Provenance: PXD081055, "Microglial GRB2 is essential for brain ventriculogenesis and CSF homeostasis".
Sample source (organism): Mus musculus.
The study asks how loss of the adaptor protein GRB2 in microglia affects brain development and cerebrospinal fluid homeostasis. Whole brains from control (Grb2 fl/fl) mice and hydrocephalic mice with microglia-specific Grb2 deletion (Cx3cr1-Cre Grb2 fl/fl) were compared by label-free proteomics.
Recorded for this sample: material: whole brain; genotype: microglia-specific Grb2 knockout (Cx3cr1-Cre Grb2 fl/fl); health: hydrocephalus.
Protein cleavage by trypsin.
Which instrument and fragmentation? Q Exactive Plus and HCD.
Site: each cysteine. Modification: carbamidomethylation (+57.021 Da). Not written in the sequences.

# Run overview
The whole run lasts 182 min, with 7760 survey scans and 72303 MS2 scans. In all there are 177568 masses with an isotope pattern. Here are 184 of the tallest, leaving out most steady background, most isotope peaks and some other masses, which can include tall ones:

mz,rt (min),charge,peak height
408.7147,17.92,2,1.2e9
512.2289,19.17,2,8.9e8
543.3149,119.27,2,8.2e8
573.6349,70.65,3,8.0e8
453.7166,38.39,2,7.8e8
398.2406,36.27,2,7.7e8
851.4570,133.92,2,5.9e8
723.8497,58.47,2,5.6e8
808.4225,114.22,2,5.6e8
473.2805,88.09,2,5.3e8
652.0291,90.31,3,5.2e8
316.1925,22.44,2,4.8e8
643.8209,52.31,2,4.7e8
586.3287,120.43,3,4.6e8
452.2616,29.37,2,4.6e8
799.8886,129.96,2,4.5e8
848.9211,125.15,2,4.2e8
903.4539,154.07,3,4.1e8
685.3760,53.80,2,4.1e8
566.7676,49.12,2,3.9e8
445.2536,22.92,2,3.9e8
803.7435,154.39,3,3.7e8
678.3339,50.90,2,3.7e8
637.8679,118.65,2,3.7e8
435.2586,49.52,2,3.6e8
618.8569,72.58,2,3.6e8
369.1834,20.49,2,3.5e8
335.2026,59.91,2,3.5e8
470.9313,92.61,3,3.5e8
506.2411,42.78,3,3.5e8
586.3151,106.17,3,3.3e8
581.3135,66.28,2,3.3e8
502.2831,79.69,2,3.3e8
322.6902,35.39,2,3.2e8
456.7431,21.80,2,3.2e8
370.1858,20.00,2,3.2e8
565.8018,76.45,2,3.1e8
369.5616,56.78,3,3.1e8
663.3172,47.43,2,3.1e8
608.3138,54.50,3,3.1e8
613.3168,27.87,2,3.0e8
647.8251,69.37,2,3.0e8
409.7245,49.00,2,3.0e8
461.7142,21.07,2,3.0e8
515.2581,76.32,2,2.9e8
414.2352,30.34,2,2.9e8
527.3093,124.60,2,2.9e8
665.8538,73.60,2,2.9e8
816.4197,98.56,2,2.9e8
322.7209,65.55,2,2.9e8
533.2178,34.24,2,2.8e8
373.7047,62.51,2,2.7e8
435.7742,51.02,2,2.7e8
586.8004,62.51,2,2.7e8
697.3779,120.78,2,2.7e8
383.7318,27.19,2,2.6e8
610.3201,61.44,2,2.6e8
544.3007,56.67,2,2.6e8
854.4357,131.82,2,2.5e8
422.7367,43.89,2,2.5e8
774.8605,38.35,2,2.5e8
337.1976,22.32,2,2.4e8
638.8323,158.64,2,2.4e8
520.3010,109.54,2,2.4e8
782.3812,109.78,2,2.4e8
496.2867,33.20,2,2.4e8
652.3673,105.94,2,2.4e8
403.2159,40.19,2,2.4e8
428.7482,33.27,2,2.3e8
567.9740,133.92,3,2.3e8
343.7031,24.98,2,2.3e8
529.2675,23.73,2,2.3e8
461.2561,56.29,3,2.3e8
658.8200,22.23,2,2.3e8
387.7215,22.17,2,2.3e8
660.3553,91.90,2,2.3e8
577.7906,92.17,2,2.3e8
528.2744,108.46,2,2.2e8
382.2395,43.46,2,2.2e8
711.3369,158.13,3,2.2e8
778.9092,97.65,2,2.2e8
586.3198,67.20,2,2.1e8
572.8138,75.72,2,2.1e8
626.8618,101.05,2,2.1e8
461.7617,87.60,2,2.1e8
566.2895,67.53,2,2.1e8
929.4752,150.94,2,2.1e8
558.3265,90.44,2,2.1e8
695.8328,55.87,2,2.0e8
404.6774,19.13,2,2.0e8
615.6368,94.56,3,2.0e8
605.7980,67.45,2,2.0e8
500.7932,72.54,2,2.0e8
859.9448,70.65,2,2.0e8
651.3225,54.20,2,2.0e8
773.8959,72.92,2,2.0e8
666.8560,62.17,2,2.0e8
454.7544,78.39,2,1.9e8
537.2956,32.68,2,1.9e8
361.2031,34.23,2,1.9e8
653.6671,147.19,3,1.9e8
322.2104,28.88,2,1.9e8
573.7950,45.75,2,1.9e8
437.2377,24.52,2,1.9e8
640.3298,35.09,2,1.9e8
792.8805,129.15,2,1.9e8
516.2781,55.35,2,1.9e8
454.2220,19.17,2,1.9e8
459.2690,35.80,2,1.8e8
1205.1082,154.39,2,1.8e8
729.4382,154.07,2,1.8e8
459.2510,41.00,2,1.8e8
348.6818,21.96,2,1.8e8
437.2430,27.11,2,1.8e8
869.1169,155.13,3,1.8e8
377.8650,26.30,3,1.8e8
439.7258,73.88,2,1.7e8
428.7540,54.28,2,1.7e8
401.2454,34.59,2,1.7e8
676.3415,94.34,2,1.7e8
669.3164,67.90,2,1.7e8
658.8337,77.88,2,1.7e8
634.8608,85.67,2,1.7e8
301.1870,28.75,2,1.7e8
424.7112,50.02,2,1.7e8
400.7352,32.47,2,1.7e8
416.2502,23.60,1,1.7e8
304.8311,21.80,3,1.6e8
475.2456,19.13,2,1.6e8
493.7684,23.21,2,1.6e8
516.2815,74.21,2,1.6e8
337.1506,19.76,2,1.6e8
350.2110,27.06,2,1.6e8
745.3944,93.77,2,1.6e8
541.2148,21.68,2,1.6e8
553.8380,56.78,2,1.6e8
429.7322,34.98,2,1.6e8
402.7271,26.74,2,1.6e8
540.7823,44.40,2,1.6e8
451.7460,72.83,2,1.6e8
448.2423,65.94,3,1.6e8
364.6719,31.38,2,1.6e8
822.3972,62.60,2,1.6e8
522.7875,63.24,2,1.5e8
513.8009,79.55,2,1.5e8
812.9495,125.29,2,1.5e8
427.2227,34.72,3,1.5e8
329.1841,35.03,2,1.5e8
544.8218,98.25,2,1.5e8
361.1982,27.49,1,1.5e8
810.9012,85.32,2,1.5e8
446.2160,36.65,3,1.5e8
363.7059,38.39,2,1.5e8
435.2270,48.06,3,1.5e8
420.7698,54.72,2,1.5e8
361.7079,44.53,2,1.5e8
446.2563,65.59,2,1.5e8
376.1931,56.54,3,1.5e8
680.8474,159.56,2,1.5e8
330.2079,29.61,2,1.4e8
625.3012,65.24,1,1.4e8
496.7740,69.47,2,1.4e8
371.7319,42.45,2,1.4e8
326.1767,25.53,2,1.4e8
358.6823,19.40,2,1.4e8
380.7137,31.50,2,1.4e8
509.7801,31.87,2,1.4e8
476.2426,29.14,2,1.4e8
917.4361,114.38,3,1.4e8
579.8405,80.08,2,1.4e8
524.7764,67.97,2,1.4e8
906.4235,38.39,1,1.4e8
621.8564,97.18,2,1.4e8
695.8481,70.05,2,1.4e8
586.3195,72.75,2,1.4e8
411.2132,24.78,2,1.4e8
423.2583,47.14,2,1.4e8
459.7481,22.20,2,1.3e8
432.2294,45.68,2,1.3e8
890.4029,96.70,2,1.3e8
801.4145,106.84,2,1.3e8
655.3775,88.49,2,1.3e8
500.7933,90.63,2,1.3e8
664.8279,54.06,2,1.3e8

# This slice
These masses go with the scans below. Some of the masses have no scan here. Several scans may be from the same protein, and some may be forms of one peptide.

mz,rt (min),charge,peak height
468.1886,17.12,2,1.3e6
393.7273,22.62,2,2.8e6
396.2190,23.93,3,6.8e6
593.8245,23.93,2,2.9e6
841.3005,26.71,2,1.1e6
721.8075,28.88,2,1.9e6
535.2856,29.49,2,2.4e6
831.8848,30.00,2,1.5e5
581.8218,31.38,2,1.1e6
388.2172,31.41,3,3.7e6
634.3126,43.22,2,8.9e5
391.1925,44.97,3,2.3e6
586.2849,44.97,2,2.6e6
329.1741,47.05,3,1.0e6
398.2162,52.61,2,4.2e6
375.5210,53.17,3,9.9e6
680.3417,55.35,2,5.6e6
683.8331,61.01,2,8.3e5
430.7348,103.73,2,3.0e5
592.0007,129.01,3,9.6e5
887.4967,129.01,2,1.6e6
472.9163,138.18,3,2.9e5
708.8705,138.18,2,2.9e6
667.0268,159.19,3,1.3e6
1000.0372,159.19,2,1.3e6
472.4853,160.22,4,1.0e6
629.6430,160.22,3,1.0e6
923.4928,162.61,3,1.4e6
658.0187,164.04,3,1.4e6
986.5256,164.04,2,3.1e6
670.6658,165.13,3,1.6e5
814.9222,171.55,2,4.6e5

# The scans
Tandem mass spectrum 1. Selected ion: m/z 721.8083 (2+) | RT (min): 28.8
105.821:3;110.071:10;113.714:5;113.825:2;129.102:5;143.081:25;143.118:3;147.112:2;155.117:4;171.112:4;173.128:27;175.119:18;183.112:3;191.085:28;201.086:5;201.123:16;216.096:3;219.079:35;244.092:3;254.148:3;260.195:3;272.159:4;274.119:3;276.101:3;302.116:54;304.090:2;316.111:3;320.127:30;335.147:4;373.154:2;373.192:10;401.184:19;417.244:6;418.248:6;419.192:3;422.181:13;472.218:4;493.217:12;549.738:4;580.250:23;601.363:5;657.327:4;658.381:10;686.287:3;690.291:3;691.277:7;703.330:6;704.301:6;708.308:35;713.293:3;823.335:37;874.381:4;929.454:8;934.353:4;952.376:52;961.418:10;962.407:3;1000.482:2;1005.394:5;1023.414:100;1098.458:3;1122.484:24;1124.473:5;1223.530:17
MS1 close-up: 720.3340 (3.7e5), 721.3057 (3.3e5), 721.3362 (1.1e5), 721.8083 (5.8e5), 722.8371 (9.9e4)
Proposed sequence: unknown

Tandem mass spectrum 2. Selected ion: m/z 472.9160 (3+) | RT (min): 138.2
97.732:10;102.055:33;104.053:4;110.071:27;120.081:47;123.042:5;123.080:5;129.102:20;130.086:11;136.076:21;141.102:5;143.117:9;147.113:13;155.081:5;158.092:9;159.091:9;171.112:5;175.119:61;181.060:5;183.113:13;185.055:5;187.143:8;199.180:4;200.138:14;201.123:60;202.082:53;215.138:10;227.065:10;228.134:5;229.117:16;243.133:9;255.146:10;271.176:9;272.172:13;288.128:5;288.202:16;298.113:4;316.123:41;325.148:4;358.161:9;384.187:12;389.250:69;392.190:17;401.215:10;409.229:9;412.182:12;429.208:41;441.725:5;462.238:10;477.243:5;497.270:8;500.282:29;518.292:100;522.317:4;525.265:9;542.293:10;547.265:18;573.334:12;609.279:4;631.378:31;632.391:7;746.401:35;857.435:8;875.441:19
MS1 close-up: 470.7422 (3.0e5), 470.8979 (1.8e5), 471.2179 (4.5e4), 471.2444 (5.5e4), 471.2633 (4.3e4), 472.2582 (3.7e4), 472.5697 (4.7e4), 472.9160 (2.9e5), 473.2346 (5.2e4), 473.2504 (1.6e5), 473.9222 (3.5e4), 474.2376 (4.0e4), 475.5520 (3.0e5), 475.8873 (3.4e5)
Proposed sequence: NSNILEDLETLR
Probability: 99%
Protein: Coatomer subunit delta (Arcn1, Q5XJY5)
Peaks accounted for: 102.055 imm(E) | 158.092 y1-NH3 | 175.119 y1 | 185.055 b2-NH3 | 187.143 internal-TL-CO | 200.138 internal-NI-CO | 201.123 internal-DL-CO | 202.082 b2 | 215.138 internal-TL | 228.134 internal-NI | 229.117 internal-DL | 243.133 internal-LE | 271.176 y2-NH3 | 288.128 a3 | 288.202 y2 | 298.113 b3-H2O | 316.123 b3 | 358.161 internal-LED | 389.250 y3 | 401.215 a4 | 412.182 b4-NH3 | 429.208 b4 | 500.282 y4-H2O | 518.292 y4 | 525.265 b5-NH3 | 542.293 b5 | 631.378 y5 | 746.401 y6 | 857.435 y7-H2O | 875.441 y7

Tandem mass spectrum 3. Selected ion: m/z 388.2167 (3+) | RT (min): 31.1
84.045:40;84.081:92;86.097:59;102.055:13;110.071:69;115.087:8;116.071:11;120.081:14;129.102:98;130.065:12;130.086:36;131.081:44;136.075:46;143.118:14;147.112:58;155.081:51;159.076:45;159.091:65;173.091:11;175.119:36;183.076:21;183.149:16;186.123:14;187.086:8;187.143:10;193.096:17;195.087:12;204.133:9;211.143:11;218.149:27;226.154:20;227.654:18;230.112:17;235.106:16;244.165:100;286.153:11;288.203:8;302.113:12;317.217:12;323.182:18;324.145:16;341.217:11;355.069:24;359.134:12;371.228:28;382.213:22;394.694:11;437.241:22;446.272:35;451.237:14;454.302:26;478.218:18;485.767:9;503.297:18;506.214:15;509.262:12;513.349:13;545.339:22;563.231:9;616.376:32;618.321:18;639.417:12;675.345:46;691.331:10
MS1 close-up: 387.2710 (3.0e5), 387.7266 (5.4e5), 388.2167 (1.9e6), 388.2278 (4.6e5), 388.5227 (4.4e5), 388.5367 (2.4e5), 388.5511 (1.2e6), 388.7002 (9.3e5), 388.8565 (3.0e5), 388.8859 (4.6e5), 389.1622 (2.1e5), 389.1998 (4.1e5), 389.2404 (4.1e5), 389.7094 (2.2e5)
Proposed sequence: EAWHGKPLPK
Probability: 90%
Protein: Transketolase (Tkt, P40142)
Peaks accounted for: 84.045 imm(E-H2O) | 84.081 imm(K-NH3) | 86.097 imm(L/I) | 102.055 a1 | 110.071 imm(H) | 129.102 y1-H2O | 130.086 y1-NH3 | 147.112 y1 | 159.091 imm(W) | 173.091 a2 | 183.076 b2-H2O | 226.154 y2-H2O | 227.654 y4²⁺ | 244.165 y2 | 323.182 internal-HGK | 382.213 precursor-H2O³⁺ | 394.694 b7-H2O²⁺ | 451.237 b8-H2O²⁺ | 454.302 y4 | 506.214 b4-H2O | 509.262 internal-WHGK | 563.231 b5-H2O | 639.417 y6 | 691.331 b6-H2O
Probably co-isolated: TGDWVAK [z=2] - 159.076 b2 | 218.149 y2 | 317.217 y3 | 503.297 y4 | 618.321 y5 | 675.345 y6

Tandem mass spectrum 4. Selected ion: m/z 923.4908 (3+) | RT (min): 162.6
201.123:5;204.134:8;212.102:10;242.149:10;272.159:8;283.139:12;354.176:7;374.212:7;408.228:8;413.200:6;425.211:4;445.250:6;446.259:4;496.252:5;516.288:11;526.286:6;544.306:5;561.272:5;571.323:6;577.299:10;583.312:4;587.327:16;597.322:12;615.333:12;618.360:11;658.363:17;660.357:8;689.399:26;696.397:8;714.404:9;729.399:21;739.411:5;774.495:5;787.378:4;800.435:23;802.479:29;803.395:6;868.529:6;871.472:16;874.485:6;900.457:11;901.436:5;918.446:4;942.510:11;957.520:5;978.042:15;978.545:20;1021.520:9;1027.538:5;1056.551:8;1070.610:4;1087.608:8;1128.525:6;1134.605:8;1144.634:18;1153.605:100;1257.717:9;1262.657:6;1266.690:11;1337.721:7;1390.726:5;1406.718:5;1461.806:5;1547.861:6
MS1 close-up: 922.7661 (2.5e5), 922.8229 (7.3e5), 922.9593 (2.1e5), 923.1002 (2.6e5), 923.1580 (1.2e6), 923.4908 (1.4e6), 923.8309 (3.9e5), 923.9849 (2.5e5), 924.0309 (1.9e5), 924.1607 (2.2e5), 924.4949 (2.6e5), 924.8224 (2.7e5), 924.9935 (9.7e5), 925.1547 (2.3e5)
Proposed sequence: RPGTTTPAR(cit)VDLQQQIMTIVDELGK
Probability: 15%
Runners-up: R(cit)PGTTTPARVDLQQQIMTIVDELGK - 10%; none of these - 75%
Localization is not certain.
Protein: Alpha-tubulin N-acetyltransferase 1 (Atat1, Q8K341), if the peptide is right
Fragments explained for the leading candidate: 204.134 y2 | 445.250 internal-MTIV | 446.259 y4 | 496.252 b5-NH3 | 577.299 b11²⁺ | 615.333 y11-NH3²⁺ | 660.357 y6 | 874.485 y8 | 1153.605 b11 | 1266.690 b12

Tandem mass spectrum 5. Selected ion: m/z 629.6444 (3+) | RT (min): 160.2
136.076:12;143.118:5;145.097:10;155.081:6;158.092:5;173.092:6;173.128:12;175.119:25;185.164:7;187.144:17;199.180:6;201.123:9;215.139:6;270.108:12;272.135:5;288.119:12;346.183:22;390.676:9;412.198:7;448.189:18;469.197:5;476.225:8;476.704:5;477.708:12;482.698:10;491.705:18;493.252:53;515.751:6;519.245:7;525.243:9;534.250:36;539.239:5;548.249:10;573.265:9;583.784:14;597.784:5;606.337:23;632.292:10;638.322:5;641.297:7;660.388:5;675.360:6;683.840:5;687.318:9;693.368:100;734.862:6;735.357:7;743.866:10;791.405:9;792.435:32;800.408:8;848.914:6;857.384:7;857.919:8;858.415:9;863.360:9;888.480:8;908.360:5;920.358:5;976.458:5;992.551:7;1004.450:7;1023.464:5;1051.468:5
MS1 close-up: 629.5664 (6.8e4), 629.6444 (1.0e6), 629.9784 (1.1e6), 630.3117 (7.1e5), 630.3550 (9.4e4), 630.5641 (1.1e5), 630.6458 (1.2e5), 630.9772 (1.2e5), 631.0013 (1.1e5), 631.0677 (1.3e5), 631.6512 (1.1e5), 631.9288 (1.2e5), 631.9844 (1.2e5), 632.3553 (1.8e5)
Proposed sequence: ATDLLLDDSLVSLFGNR with a calcium ion in place of two protons (+37.947 Da) (unlocalised)
Probability: 90%
Protein: Peroxiredoxin-5, mitochondrial (Prdx5, P99029)
Peaks accounted for: 145.097 a2 | 155.081 b2-H2O | 158.092 y1-NH3 | 173.092 b2 | 173.128 internal-SL-CO | 175.119 y1 | 201.123 internal-SL | 270.108 b3-H2O | 272.135 y2-NH3 | 288.119 b3 | 346.183 y3 | 476.225 y4-NH3 | 493.252 y4 | 606.337 y5 | 675.360 y6-H2O | 687.318 y12²⁺ | 693.368 y6 | 734.862 y13-H2O²⁺ | 735.357 y13-NH3²⁺ | 743.866 y13²⁺ | 791.405 y14-H2O²⁺ | 792.435 y7 | 800.408 y14²⁺ | 848.914 y15-H2O²⁺ | 857.919 y15²⁺ | 858.415 y15²⁺ iso1 | 992.551 y9

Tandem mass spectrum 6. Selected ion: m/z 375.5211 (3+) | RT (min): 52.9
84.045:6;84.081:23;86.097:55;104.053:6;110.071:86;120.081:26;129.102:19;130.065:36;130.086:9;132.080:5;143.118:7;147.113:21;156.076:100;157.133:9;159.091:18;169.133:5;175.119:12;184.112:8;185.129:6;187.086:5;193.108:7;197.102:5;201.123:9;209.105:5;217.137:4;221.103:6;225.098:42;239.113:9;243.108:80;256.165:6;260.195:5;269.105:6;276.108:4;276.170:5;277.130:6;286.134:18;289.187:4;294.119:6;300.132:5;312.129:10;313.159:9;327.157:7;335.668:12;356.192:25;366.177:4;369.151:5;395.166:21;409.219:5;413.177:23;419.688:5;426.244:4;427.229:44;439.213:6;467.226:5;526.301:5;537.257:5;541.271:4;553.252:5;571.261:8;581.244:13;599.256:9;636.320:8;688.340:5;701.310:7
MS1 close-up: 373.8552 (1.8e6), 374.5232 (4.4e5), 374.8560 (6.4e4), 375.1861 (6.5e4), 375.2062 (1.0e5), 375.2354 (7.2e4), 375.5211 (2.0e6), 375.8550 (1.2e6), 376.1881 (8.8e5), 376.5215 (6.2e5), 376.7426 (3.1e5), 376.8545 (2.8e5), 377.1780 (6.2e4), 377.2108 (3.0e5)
Proposed sequence: QINANFDFR
Probability: 60%
Runners-up: none of these - 40%
Protein: Gliomedin (Gldn, Q8BMF8), if the peptide is right
Peaks accounted for: 84.045 imm(Q-NH3) | 86.097 imm(L/I) | 120.081 imm(F) | 175.119 y1 | 356.192 b3 | 409.219 b4-H2O | 427.229 b4 | 541.271 b5 | 688.340 b6
Probably co-isolated: HMGLFDHAAK [z=3] - 147.113 y1 | 269.105 b2 | 289.187 y3 | 426.244 y4 | 439.213 b4 | 701.310 b6

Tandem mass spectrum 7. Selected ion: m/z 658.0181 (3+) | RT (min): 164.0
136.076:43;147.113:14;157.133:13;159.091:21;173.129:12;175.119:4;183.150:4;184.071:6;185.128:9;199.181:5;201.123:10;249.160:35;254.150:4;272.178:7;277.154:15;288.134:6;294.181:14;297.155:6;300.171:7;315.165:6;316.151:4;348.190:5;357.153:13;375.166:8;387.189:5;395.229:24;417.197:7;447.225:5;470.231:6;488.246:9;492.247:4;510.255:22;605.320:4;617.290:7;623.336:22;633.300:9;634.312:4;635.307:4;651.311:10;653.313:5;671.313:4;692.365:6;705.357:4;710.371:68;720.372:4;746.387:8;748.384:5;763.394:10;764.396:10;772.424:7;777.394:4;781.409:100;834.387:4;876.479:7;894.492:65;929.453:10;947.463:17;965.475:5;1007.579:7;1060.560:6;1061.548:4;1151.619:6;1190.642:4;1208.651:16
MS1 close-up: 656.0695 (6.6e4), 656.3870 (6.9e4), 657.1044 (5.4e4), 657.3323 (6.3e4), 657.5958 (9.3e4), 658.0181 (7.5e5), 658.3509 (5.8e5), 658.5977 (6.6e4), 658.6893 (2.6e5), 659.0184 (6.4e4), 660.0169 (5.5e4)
Proposed sequence: LYSTWIGGSILASLDTFK
Probability: 99%
Protein: Alpha-centractin (Actr1a, P61164) (or a close relative)
Peaks accounted for: 136.076 imm(Y) | 147.113 y1 | 157.133 internal-LA-CO | 159.091 imm(W) | 173.129 internal-SI-CO | 185.128 internal-LA | 201.123 internal-SI | 249.160 a2 | 272.178 internal-WI-CO | 277.154 b2 | 288.134 internal-TW | 294.181 y2 | 300.171 internal-WI | 315.165 internal-IGGS | 316.151 internal-SLD | 357.153 internal-STW-H2O | 375.166 internal-STW | 387.189 internal-ASLD | 395.229 y3 | 417.197 internal-SLDT | 447.225 b4-H2O | 492.247 y4-H2O | 510.255 y4 | 623.336 y5 | 633.300 b5-H2O | 651.311 b5 | 692.365 y6-H2O | 710.371 y6 | 746.387 b6-H2O | 763.394 y7-H2O | 764.396 b6 | 781.409 y7 | 876.479 y8-H2O | 894.492 y8 | 947.463 b9-H2O | 965.475 b9 | 1007.579 y9 | 1151.619 y11 | 1190.642 y12-H2O | 1208.651 y12

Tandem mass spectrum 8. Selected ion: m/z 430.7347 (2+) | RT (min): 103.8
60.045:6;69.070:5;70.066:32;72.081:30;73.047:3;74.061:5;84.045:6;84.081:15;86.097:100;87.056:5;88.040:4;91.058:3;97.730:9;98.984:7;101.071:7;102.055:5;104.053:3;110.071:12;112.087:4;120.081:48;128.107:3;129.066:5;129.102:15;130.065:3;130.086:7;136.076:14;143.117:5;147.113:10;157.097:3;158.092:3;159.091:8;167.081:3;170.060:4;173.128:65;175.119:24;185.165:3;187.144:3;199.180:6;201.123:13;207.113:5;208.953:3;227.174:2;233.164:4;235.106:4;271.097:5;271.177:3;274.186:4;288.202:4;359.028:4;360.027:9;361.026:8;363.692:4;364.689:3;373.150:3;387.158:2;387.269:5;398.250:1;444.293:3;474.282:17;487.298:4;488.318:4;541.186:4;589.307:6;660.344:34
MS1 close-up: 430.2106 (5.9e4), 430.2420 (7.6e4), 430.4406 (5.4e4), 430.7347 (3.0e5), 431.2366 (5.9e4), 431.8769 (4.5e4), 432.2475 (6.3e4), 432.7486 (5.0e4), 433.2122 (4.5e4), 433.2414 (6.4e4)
Proposed sequence: SIADWLR
Probability: 99%
Protein: Anaphase-promoting complex subunit 1 (Anapc1, P53995)
Peaks accounted for: 60.045 a1 | 86.097 imm(L/I) | 88.040 imm(D) | 112.087 imm(R-NH3) | 158.092 y1-NH3 | 159.091 imm(W) | 173.128 a2 | 175.119 y1 | 201.123 b2 | 271.177 y2-NH3 | 288.202 y2 | 373.150 internal-ADW | 474.282 y3 | 589.307 y4 | 660.344 y5

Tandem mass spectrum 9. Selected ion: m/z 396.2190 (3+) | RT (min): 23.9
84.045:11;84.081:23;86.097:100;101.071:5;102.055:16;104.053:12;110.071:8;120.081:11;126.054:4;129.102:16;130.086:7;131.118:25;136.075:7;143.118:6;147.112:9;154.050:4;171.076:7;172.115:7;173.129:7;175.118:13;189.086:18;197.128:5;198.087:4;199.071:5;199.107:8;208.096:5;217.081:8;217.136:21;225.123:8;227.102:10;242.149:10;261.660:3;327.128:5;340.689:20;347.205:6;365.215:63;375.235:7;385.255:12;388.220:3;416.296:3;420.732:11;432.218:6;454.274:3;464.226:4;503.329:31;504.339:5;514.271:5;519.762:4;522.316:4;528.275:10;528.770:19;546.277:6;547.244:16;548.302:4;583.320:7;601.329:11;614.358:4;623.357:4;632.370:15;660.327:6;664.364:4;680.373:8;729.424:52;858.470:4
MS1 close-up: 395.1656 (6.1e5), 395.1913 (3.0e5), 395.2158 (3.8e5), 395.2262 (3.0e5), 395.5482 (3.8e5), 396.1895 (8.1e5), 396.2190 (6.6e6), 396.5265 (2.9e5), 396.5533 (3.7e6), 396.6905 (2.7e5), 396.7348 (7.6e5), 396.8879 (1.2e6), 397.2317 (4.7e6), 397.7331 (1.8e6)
Proposed sequence: LQSEPESIRK
Probability: 99%
Protein: Clathrin light chain A (Clta, O08585)
Peaks accounted for: 84.045 imm(E-H2O) | 84.081 imm(K-NH3) | 86.097 imm(L/I) | 101.071 imm(Q) | 102.055 imm(E) | 129.102 y1-H2O | 130.086 y1-NH3 | 147.112 y1 | 189.086 internal-SE-CO | 199.071 internal-SE-H2O | 199.107 internal-EP-CO | 217.081 internal-SE | 225.123 b2-NH3 | 227.102 internal-EP | 242.149 b2 | 365.215 y6²⁺ | 416.296 y3 | 420.732 y7-H2O²⁺ | 503.329 y4 | 528.275 y9-H2O²⁺ | 528.770 y9-NH3²⁺ | 583.320 internal-PESIR | 614.358 y5-H2O | 632.370 y5 | 729.424 y6 | 858.470 y7

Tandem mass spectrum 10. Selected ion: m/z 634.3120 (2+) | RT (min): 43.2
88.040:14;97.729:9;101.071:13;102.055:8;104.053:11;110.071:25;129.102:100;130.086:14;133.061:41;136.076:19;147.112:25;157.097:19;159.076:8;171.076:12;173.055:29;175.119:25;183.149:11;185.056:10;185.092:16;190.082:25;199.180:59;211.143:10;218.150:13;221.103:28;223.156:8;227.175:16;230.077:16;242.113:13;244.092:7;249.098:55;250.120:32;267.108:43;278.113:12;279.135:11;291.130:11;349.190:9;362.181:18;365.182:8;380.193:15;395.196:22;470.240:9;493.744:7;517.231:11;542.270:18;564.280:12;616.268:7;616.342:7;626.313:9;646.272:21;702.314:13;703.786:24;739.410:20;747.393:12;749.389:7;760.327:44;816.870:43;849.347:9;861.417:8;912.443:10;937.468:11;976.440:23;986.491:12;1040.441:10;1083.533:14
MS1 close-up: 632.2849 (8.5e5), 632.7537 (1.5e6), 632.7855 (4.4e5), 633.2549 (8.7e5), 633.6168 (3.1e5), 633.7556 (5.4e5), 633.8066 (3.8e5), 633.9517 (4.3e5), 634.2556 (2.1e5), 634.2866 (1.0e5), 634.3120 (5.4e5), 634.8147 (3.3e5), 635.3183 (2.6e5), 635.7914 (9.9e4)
Proposed sequence: STAATSAAQNAFK
Probability: 55%
Runners-up: none of these - 45%
Protein: Secretory carrier-associated membrane protein 1 (Scamp1, Q8K021), if the peptide is right
Peaks accounted for: 101.071 imm(Q) | 129.102 y1-H2O | 130.086 y1-NH3 | 147.112 y1 | 171.076 b2-H2O | 242.113 b3-H2O | 749.389 y7 | 937.468 y9

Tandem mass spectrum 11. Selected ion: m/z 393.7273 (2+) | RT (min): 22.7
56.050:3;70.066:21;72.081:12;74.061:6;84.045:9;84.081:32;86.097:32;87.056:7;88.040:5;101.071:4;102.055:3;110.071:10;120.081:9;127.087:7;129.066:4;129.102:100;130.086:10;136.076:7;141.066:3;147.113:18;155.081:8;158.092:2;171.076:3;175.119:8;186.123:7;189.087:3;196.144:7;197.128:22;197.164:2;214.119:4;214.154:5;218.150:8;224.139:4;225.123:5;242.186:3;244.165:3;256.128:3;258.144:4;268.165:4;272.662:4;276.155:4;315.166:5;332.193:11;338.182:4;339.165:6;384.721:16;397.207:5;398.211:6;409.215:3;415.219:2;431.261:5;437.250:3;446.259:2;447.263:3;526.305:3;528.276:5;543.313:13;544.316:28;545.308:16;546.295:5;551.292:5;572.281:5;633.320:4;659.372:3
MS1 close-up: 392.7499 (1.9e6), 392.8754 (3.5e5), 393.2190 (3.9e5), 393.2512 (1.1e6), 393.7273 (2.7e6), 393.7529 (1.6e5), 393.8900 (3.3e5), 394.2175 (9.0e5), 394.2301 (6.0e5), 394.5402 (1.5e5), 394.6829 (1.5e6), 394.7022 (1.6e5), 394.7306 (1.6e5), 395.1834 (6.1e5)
Proposed sequence: QLNVNAK
Probability: 99%
Protein: Eukaryotic peptide chain release factor GTP-binding subunit ERF3A (Gspt1, Q8R050)
Peaks accounted for: 72.081 imm(V) | 84.045 imm(Q-NH3) | 84.081 imm(K-NH3) | 86.097 imm(L/I) | 87.056 imm(N) | 101.071 a1 | 129.102 y1-H2O | 130.086 y1-NH3 | 147.113 y1 | 214.154 a2 | 218.150 y2 | 224.139 b2-H2O | 225.123 b2-NH3 | 315.166 y3-NH3 | 332.193 y3 | 338.182 b3-H2O | 339.165 b3-NH3 | 384.721 precursor-H2O²⁺ | 431.261 y4 | 437.250 b4-H2O | 528.276 y5-NH3 | 545.308 y5 | 551.292 b5-H2O

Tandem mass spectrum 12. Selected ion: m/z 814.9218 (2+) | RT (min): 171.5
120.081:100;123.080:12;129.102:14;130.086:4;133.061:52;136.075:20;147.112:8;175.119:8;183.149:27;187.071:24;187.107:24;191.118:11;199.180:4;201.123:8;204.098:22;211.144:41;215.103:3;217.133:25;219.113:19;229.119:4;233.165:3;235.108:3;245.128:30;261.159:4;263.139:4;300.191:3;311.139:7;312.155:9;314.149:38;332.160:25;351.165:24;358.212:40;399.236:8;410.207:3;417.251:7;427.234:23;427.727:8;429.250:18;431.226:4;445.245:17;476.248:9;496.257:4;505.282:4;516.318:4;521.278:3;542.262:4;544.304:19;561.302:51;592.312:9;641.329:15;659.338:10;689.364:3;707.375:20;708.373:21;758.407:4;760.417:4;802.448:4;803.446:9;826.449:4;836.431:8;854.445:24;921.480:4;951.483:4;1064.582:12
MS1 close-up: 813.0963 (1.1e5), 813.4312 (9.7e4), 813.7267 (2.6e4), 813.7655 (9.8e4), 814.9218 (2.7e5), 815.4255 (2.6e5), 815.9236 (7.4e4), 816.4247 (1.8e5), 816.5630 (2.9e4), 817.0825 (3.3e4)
Proposed sequence: DVPFSIVYFPLFAN
Probability: 99%
Protein: Mitochondrial glutamate carrier 1 (Slc25a22, Q9D6M3)
Peaks accounted for: 120.081 imm(F) | 133.061 y1 | 136.075 imm(Y) | 187.071 y2-NH3 | 187.107 a2 | 204.098 y2 | 215.103 b2 | 300.191 internal-SIV | 312.155 b3 | 314.149 internal-PFS-H2O | 332.160 internal-PFS | 351.165 y3 | 358.212 internal-FPL | 410.207 internal-VYF | 429.250 internal-PLFA | 431.226 internal-VPFS | 445.245 internal-PFSI | 505.282 internal-FPLF | 521.278 internal-YFPL | 561.302 y5 | 641.329 b6-H2O | 659.338 b6 | 707.375 internal-PFSIVY | 708.373 y6 | 758.407 b7 | 921.480 b8

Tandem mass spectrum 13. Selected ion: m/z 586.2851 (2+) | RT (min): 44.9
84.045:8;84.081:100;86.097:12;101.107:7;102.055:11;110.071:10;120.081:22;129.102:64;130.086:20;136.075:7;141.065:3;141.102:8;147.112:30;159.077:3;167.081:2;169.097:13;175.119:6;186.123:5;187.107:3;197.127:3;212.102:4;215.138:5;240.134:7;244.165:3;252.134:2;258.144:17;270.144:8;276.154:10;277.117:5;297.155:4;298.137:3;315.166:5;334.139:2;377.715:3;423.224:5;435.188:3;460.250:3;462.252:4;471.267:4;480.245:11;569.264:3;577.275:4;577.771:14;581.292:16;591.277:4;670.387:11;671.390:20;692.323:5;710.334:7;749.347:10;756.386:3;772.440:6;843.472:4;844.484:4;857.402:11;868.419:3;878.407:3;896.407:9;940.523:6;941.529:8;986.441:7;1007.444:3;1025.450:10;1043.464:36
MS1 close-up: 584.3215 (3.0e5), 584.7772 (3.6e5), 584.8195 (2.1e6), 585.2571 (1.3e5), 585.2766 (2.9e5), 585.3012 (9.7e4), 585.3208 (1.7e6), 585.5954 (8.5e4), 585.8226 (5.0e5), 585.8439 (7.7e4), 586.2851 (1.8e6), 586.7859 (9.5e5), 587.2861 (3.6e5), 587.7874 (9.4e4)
Proposed sequence: KGEFETGFEK
Probability: 99%
Protein: Eukaryotic peptide chain release factor GTP-binding subunit ERF3A (Gspt1, Q8R050) (or a close relative)
Peaks accounted for: 84.045 imm(E-H2O) | 84.081 imm(K-NH3) | 101.107 a1 | 102.055 imm(E) | 120.081 imm(F) | 129.102 y1-H2O | 130.086 y1-NH3 | 141.065 internal-TG-H2O | 147.112 y1 | 159.077 internal-TG | 169.097 b2-NH3 | 186.123 b2 | 258.144 y2-H2O | 276.154 y2 | 277.117 internal-EF | 297.155 b3-H2O | 298.137 b3-NH3 | 315.166 b3 | 334.139 internal-GEF | 423.224 y3 | 435.188 internal-FETG | 480.245 y4 | 577.275 precursor-H2O²⁺ | 577.771 precursor-NH3²⁺ | 581.292 y5 | 591.277 b5 | 692.323 b6 | 710.334 y6 | 749.347 b7 | 857.402 y7 | 868.419 a8 | 878.407 b8-H2O | 896.407 b8 | 986.441 y8 | 1007.444 b9-H2O | 1025.450 b9 | 1043.464 y9

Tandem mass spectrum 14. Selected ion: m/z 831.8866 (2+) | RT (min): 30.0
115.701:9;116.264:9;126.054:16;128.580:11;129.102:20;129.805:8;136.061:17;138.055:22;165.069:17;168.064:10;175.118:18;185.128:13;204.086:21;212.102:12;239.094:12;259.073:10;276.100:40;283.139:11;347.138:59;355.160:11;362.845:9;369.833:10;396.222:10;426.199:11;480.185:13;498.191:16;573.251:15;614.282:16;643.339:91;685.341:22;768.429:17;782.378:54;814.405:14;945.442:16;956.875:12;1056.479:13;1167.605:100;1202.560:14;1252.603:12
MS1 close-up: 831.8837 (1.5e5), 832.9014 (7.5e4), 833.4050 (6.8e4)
Proposed sequence: M(ox)QALEQYPAHENSK via the M+1 peak
Probability: 90%
Protein: mRNA cap guanine-N(7) methyltransferase (Rnmt, Q9D0L8)
Peaks accounted for: 129.102 y1-H2O | 212.102 b2-CH4SO | 259.073 b2-NH3 | 276.100 b2 | 283.139 b3-CH4SO | 347.138 b3 | 396.222 b4-CH4SO | 614.282 y5 | 782.378 y7 | 945.442 y8 | 1056.479 y9-NH3

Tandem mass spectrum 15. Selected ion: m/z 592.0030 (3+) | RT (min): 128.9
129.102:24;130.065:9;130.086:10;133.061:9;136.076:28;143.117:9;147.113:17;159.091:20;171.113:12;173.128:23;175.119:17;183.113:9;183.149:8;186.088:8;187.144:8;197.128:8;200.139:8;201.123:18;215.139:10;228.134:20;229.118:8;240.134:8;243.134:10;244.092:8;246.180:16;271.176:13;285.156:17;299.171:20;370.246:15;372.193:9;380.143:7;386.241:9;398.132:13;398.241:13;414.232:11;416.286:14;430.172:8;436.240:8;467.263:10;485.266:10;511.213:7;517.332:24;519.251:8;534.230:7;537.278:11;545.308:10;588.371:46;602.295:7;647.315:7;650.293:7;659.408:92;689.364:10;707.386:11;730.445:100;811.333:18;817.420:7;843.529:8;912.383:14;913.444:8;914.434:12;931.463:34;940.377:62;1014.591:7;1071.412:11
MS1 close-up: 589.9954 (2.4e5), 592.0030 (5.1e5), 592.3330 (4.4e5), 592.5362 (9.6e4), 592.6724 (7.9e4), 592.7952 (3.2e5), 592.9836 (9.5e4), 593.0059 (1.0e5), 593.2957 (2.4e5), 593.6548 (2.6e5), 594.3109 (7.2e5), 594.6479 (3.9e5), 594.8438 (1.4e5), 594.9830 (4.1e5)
Proposed sequence: LGGAVFSGAGNIAAATGLVK
Probability: 99%
Protein: Beta-synuclein (Sncb, Q91ZZ3)
Peaks accounted for: 129.102 y1-H2O | 130.086 y1-NH3 | 143.117 a2 | 147.113 y1 | 171.113 b2 | 186.088 internal-GGA | 200.139 a3 | 228.134 b3 | 246.180 y2 | 271.176 a4 | 285.156 internal-GNI | 299.171 b4 | 370.246 a5 | 398.241 b5 | 416.286 y4 | 517.332 y5 | 545.308 b6 | 588.371 y6 | 659.408 y7 | 689.364 b8 | 730.445 y8 | 817.420 b10 | 843.529 y9 | 913.444 b11-H2O | 914.434 b11-NH3 | 931.463 b11 | 1014.591 y11

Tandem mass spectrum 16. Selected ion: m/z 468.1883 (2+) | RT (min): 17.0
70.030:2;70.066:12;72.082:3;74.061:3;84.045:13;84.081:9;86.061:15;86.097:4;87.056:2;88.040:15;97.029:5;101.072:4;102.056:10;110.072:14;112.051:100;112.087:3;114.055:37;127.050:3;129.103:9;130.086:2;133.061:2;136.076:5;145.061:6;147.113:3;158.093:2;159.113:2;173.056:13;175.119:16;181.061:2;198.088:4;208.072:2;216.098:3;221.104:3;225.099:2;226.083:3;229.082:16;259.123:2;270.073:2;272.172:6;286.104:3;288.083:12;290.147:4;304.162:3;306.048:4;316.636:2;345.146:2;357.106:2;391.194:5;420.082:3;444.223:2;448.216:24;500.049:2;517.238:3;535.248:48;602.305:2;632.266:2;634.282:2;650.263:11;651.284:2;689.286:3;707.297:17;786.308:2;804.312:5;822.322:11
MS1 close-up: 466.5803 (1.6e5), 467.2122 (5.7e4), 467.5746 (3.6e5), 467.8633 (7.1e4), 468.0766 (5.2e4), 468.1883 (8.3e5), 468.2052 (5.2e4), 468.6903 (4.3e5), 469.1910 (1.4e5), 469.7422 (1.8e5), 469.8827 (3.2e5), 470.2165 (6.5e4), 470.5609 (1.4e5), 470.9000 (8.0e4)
Proposed sequence: (ac)-ADGDSGSER
Probability: 99%
Protein: Transcriptional regulator protein Pur-beta (Purb, O35295)
Peaks accounted for: 84.045 imm(E-H2O) | 86.061 a1 | 88.040 imm(D) | 102.056 imm(E) | 112.087 imm(R-NH3) | 114.055 b1 | 127.050 internal-SG-H2O | 145.061 internal-SG | 158.093 y1-NH3 | 173.056 internal-DG | 175.119 y1 | 216.098 y4-NH3²⁺ | 229.082 b2 | 259.123 y5-H2O²⁺ | 286.104 b3 | 288.083 internal-DGD | 304.162 y2 | 316.636 y6-H2O²⁺ | 345.146 y7-H2O²⁺ | 391.194 y3 | 448.216 y4 | 517.238 y5-H2O | 535.248 y5 | 632.266 y6-H2O | 689.286 y7-H2O | 707.297 y7 | 804.312 y8-H2O | 822.322 y8

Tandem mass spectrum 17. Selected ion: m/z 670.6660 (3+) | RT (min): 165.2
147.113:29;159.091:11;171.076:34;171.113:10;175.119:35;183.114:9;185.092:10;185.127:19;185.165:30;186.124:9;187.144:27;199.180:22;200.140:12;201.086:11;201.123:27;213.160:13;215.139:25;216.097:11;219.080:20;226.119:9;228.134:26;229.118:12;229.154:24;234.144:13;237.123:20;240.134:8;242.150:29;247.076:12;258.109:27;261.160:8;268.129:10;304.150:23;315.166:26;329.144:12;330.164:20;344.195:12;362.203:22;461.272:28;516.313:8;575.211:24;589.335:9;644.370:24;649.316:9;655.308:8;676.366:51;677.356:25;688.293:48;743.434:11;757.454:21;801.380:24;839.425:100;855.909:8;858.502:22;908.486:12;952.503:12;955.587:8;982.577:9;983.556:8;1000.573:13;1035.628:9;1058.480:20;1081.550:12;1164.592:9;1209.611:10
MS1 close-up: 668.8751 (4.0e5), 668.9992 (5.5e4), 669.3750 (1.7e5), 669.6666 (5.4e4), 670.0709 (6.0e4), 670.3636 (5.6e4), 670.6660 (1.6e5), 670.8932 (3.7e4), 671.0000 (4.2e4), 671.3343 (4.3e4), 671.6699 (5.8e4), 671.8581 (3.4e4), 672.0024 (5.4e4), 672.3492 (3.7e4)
Proposed sequence: N(deam)MAEQIIQEIYSQVQSK
Probability: 98%
Protein: Transketolase (Tkt, P40142)
Peaks accounted for: 147.113 y1 | 219.080 a2 | 234.144 y2 | 247.076 b2 | 315.166 internal-SQV | 329.144 internal-AEQ | 344.195 y3-H2O | 362.203 y3 | 461.272 y4 | 575.211 b5 | 589.335 y5 | 676.366 y6 | 688.293 b6 | 801.380 b7 | 839.425 y7 | 952.503 y8 | 1058.480 b9 | 1081.550 y9 | 1209.611 y10

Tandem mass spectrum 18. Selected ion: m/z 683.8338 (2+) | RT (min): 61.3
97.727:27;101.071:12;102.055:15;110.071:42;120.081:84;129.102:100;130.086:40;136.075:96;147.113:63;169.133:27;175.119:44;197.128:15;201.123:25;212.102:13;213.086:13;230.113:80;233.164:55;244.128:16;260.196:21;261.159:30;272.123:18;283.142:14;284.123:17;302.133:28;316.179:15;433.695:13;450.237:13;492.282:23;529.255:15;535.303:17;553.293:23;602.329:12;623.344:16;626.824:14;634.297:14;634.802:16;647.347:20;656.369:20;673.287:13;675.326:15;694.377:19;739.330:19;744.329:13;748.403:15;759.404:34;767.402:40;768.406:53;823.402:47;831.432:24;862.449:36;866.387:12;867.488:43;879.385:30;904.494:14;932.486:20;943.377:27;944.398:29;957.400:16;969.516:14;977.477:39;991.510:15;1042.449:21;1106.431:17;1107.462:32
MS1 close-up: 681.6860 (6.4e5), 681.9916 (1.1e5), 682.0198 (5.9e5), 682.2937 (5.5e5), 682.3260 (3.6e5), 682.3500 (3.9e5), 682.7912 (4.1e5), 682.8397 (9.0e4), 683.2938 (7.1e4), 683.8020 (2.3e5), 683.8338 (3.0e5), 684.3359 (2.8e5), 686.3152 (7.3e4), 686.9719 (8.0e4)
Proposed sequence: VGDYTHAAEYLK
Probability: 99%
Protein: mRNA cap guanine-N(7) methyltransferase (Rnmt, Q9D0L8)
Peaks accounted for: 102.055 imm(E) | 110.071 imm(H) | 129.102 a2 | 130.086 y1-NH3 | 136.075 imm(Y) | 147.113 y1 | 244.128 a3 | 260.196 y2 | 272.123 b3 | 623.344 y5 | 634.297 y11²⁺ | 634.802 y11²⁺ iso1 | 673.287 b6 | 675.326 precursor-NH3²⁺ | 694.377 y6 | 744.329 b7 | 831.432 y7 | 932.486 y8 | 944.398 b9 | 1107.462 b10

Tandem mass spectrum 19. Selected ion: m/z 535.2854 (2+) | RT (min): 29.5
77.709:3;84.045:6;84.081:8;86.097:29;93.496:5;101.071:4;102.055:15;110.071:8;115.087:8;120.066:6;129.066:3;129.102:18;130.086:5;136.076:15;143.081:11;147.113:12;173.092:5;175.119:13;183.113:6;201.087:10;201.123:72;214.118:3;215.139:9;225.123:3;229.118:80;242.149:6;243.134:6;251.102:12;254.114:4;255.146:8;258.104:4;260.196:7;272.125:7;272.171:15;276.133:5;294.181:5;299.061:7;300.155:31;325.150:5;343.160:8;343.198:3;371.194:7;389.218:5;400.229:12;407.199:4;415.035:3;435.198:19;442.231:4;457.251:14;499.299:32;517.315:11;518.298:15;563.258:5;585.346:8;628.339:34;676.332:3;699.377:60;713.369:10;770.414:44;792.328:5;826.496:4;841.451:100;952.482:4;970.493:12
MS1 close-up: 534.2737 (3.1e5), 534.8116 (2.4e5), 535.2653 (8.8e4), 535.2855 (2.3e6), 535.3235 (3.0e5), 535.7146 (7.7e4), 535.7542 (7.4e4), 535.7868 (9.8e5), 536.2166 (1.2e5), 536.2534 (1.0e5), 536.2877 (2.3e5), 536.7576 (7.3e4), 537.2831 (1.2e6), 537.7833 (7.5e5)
Proposed sequence: VEAAAEVQPR
Probability: 99%
Protein: Centrosomal protein of 170 kDa (Cep170, Q6A065)
Peaks accounted for: 84.045 imm(E-H2O) | 101.071 imm(Q) | 102.055 imm(E) | 115.087 internal-AA-CO | 143.081 internal-AA | 173.092 internal-EA-CO | 175.119 y1 | 201.087 internal-EA | 201.123 a2 | 214.118 internal-AAA | 229.118 b2 | 254.114 internal-EAA-H2O | 255.146 y2-NH3 | 272.125 internal-EAA | 272.171 y2 | 300.155 b3 | 343.160 internal-EAAA | 343.198 a4 | 371.194 b4 | 400.229 y3 | 442.231 b5 | 499.299 y4 | 628.339 y5 | 699.377 y6 | 770.414 y7 | 841.451 y8 | 952.482 y9-H2O | 970.493 y9

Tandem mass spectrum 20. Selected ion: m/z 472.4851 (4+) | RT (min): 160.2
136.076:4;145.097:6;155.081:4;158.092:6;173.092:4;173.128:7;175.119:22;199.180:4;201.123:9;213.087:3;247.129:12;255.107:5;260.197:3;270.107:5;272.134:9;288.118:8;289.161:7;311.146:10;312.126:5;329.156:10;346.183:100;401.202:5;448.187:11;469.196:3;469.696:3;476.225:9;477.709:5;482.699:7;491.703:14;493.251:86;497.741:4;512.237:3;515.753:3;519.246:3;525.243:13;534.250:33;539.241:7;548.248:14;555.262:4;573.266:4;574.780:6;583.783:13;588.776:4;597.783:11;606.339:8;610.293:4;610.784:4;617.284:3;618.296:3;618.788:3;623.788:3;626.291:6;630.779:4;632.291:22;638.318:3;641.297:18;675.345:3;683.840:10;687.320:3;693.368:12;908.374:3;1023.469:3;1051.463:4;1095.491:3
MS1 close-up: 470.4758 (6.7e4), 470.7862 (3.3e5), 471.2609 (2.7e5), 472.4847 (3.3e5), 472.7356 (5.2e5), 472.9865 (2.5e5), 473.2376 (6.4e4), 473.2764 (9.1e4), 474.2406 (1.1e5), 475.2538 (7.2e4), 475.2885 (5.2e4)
Same neutral mass and time as scan 5, whose b2, b3, y3, y4, y5, y6 and y12²⁺ recur. So it is probably the same peptide, though this scan can't settle it alone.
Proposed sequence: unassigned

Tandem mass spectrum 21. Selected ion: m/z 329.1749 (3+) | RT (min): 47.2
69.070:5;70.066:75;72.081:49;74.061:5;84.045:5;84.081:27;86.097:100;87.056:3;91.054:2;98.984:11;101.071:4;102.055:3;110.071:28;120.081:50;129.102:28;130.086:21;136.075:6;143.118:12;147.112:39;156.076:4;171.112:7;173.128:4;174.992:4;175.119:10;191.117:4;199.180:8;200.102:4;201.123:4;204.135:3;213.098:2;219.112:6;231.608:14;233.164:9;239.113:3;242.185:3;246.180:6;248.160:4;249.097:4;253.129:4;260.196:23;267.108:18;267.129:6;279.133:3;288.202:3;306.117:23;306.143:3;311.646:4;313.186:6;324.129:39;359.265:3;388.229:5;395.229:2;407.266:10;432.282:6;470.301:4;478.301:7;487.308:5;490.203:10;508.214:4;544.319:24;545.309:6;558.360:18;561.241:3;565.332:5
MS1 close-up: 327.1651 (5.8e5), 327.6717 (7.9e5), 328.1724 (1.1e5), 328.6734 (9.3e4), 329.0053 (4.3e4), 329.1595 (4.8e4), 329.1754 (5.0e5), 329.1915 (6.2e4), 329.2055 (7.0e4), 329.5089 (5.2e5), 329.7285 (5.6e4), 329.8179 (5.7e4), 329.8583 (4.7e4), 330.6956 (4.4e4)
Proposed sequence: HEGPSAFLK
Probability: 99%
Protein: Mitochondrial glutamate carrier 1 (Slc25a22, Q9D6M3)
Peaks accounted for: 70.066 imm(P) | 74.061 y1²⁺ | 84.045 imm(E-H2O) | 84.081 imm(K-NH3) | 86.097 imm(L/I) | 102.055 imm(E) | 110.071 imm(H) | 120.081 imm(F) | 129.102 y1-H2O | 130.086 y1-NH3 | 147.112 y1 | 191.117 internal-AF-CO | 204.135 y3²⁺ | 219.112 internal-AF | 239.113 a2 | 242.185 y2-H2O | 249.097 b2-H2O | 260.196 y2 | 267.108 b2 | 306.117 b3-H2O | 306.143 internal-SAF | 324.129 b3 | 407.266 y3 | 478.301 y4 | 490.203 b5-H2O | 508.214 b5 | 561.241 b6-H2O | 565.332 y5

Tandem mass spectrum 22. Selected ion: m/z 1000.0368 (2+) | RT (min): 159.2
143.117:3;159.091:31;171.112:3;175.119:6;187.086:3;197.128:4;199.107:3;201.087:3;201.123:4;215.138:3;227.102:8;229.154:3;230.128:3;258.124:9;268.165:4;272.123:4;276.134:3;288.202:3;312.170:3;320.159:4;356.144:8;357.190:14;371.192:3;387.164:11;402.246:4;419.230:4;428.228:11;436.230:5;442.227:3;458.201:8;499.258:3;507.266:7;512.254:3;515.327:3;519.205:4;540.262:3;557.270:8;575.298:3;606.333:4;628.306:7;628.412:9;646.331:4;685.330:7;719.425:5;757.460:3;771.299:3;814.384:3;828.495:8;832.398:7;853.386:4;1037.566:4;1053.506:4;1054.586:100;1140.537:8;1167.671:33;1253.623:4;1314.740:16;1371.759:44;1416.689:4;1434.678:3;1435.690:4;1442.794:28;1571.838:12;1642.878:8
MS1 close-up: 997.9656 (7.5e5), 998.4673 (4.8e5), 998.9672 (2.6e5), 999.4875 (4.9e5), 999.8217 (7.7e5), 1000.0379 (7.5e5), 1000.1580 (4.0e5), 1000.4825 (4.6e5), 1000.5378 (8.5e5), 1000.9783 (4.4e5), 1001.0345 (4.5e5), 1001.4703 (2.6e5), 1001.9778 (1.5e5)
Proposed sequence: AVWAEAGFLPEAELLNLR
Probability: 99%
Protein: Transketolase (Tkt, P40142)
Peaks accounted for: 143.117 a2 | 159.091 imm(W) | 171.112 b2 | 175.119 y1 | 199.107 internal-PE-CO | 201.087 internal-AE | 227.102 internal-PE | 230.128 internal-WA-CO | 258.124 internal-WA | 272.123 internal-AEA | 276.134 internal-AGF | 288.202 y2 | 357.190 b3 | 387.164 internal-WAE | 402.246 y3 | 428.228 b4 | 458.201 internal-WAEA | 515.327 y4 | 540.262 internal-PEAEL | 557.270 b5 | 628.306 b6 | 628.412 y5 | 685.330 b7 | 757.460 y6 | 814.384 b8-H2O | 828.495 y7 | 832.398 b8 | 1037.566 y9-NH3 | 1054.586 y9 | 1167.671 y10 | 1314.740 y11 | 1371.759 y12 | 1442.794 y13 | 1571.838 y14 | 1642.878 y15

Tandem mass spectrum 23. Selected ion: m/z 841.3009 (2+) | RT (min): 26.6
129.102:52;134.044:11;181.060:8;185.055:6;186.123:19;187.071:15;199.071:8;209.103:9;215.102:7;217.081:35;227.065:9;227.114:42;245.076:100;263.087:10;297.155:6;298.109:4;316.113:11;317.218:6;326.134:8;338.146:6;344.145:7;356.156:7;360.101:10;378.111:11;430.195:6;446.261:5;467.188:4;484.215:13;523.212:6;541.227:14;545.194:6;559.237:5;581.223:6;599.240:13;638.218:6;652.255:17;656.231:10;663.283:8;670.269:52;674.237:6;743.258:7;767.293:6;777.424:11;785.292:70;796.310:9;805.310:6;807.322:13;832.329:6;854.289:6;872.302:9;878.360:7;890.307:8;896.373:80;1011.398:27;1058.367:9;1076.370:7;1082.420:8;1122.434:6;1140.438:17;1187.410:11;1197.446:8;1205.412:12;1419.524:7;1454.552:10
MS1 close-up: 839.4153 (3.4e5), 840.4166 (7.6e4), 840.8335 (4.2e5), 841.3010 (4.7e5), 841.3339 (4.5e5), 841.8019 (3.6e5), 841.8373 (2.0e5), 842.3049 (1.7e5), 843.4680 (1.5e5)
Proposed sequence: GGGSGGGDESEGEEVDED
Probability: 90%
Protein: Transcriptional regulator protein Pur-beta (Purb, O35295)
Peaks accounted for: 134.044 y1 | 245.076 y2-H2O | 263.087 y2 | 298.109 b5-H2O | 316.113 internal-EGE | 326.134 internal-EVD-H2O | 344.145 internal-EVD | 360.101 y3-H2O | 378.111 y3 | 545.194 b8 | 656.231 b9-H2O | 674.237 b9 | 743.258 b10-H2O | 872.302 b11-H2O | 890.307 b11 | 1058.367 b13-H2O | 1076.370 b13 | 1187.410 b14-H2O | 1205.412 b14 | 1419.524 b16

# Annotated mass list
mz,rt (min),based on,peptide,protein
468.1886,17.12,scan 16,(ac)-ADGDSGSER,Purb
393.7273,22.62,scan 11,QLNVNAK,Gspt1
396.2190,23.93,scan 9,LQSEPESIRK,Clta
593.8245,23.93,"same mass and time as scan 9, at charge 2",LQSEPESIRK,Clta
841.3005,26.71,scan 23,GGGSGGGDESEGEEVDED,Purb
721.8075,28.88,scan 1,not assigned,-
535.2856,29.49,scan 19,VEAAAEVQPR,Cep170
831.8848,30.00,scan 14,M(ox)QALEQYPAHENSK via the M+1 peak,Rnmt
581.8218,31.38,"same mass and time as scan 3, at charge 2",EAWHGKPLPK,Tkt
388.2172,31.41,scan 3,EAWHGKPLPK,Tkt
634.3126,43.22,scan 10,STAATSAAQNAFK (uncertain),"Scamp1, if the peptide is right"
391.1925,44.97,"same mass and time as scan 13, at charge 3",KGEFETGFEK,Gspt1 (or a close relative)
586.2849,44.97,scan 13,KGEFETGFEK,Gspt1 (or a close relative)
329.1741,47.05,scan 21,HEGPSAFLK,Slc25a22
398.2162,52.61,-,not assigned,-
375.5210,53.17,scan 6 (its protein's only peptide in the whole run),QINANFDFR (uncertain),"Gldn, if the peptide is right (rests on one peptide)"
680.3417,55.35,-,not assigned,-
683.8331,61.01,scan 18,VGDYTHAAEYLK,Rnmt
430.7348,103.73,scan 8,SIADWLR,Anapc1
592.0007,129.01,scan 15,LGGAVFSGAGNIAAATGLVK,Sncb
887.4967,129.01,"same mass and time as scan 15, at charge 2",LGGAVFSGAGNIAAATGLVK,Sncb
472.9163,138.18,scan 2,NSNILEDLETLR,Arcn1
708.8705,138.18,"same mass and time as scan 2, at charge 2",NSNILEDLETLR,Arcn1
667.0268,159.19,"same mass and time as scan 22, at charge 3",AVWAEAGFLPEAELLNLR,Tkt
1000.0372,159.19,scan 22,AVWAEAGFLPEAELLNLR,Tkt
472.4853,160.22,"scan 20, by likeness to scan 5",ATDLLLDDSLVSLFGNR with a calcium ion in place of two protons (+37.947 Da); the site is not settled,Prdx5
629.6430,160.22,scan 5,"ATDLLLDDSLVSLFGNR plus a calcium ion in place of two protons (+37.947 Da), site not determined",Prdx5
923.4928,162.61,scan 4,RPGTTTPAR(cit)VDLQQQIMTIVDELGK (only a guess),"Atat1, if the peptide is right"
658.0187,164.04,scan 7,LYSTWIGGSILASLDTFK,Actr1a (or a close relative)
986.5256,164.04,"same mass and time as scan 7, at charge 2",LYSTWIGGSILASLDTFK,Actr1a (or a close relative)
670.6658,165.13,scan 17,N(deam)MAEQIIQEIYSQVQSK,Tkt
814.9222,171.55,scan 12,DVPFSIVYFPLFAN,Slc25a22

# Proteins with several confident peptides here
- Scans 3, 17 and 22: 3 peptides of Transketolase (Tkt, P40142). These scans cover residues 84-101 and 255-281 of its 623 residues.
- Scans 11 and 13: 2 peptides of Eukaryotic peptide chain release factor GTP-binding subunit ERF3A (Gspt1, Q8R050). These scans cover residues 68-74 and 324-333 of its 636 residues. 1 of the peptides could also come from a close relative.
- Scans 12 and 21: 2 peptides of Mitochondrial glutamate carrier 1 (Slc25a22, Q9D6M3). These scans cover residues 197-210 and 278-286 of its 323 residues.
- Scans 14 and 18: 2 peptides of mRNA cap guanine-N(7) methyltransferase (Rnmt, Q9D0L8). These scans cover residues 404-417 and 423-434 of its 465 residues.
- Scans 16 and 23: 2 peptides of Transcriptional regulator protein Pur-beta (Purb, O35295). These scans cover residues 2-10 and 307-324 of its 324 residues.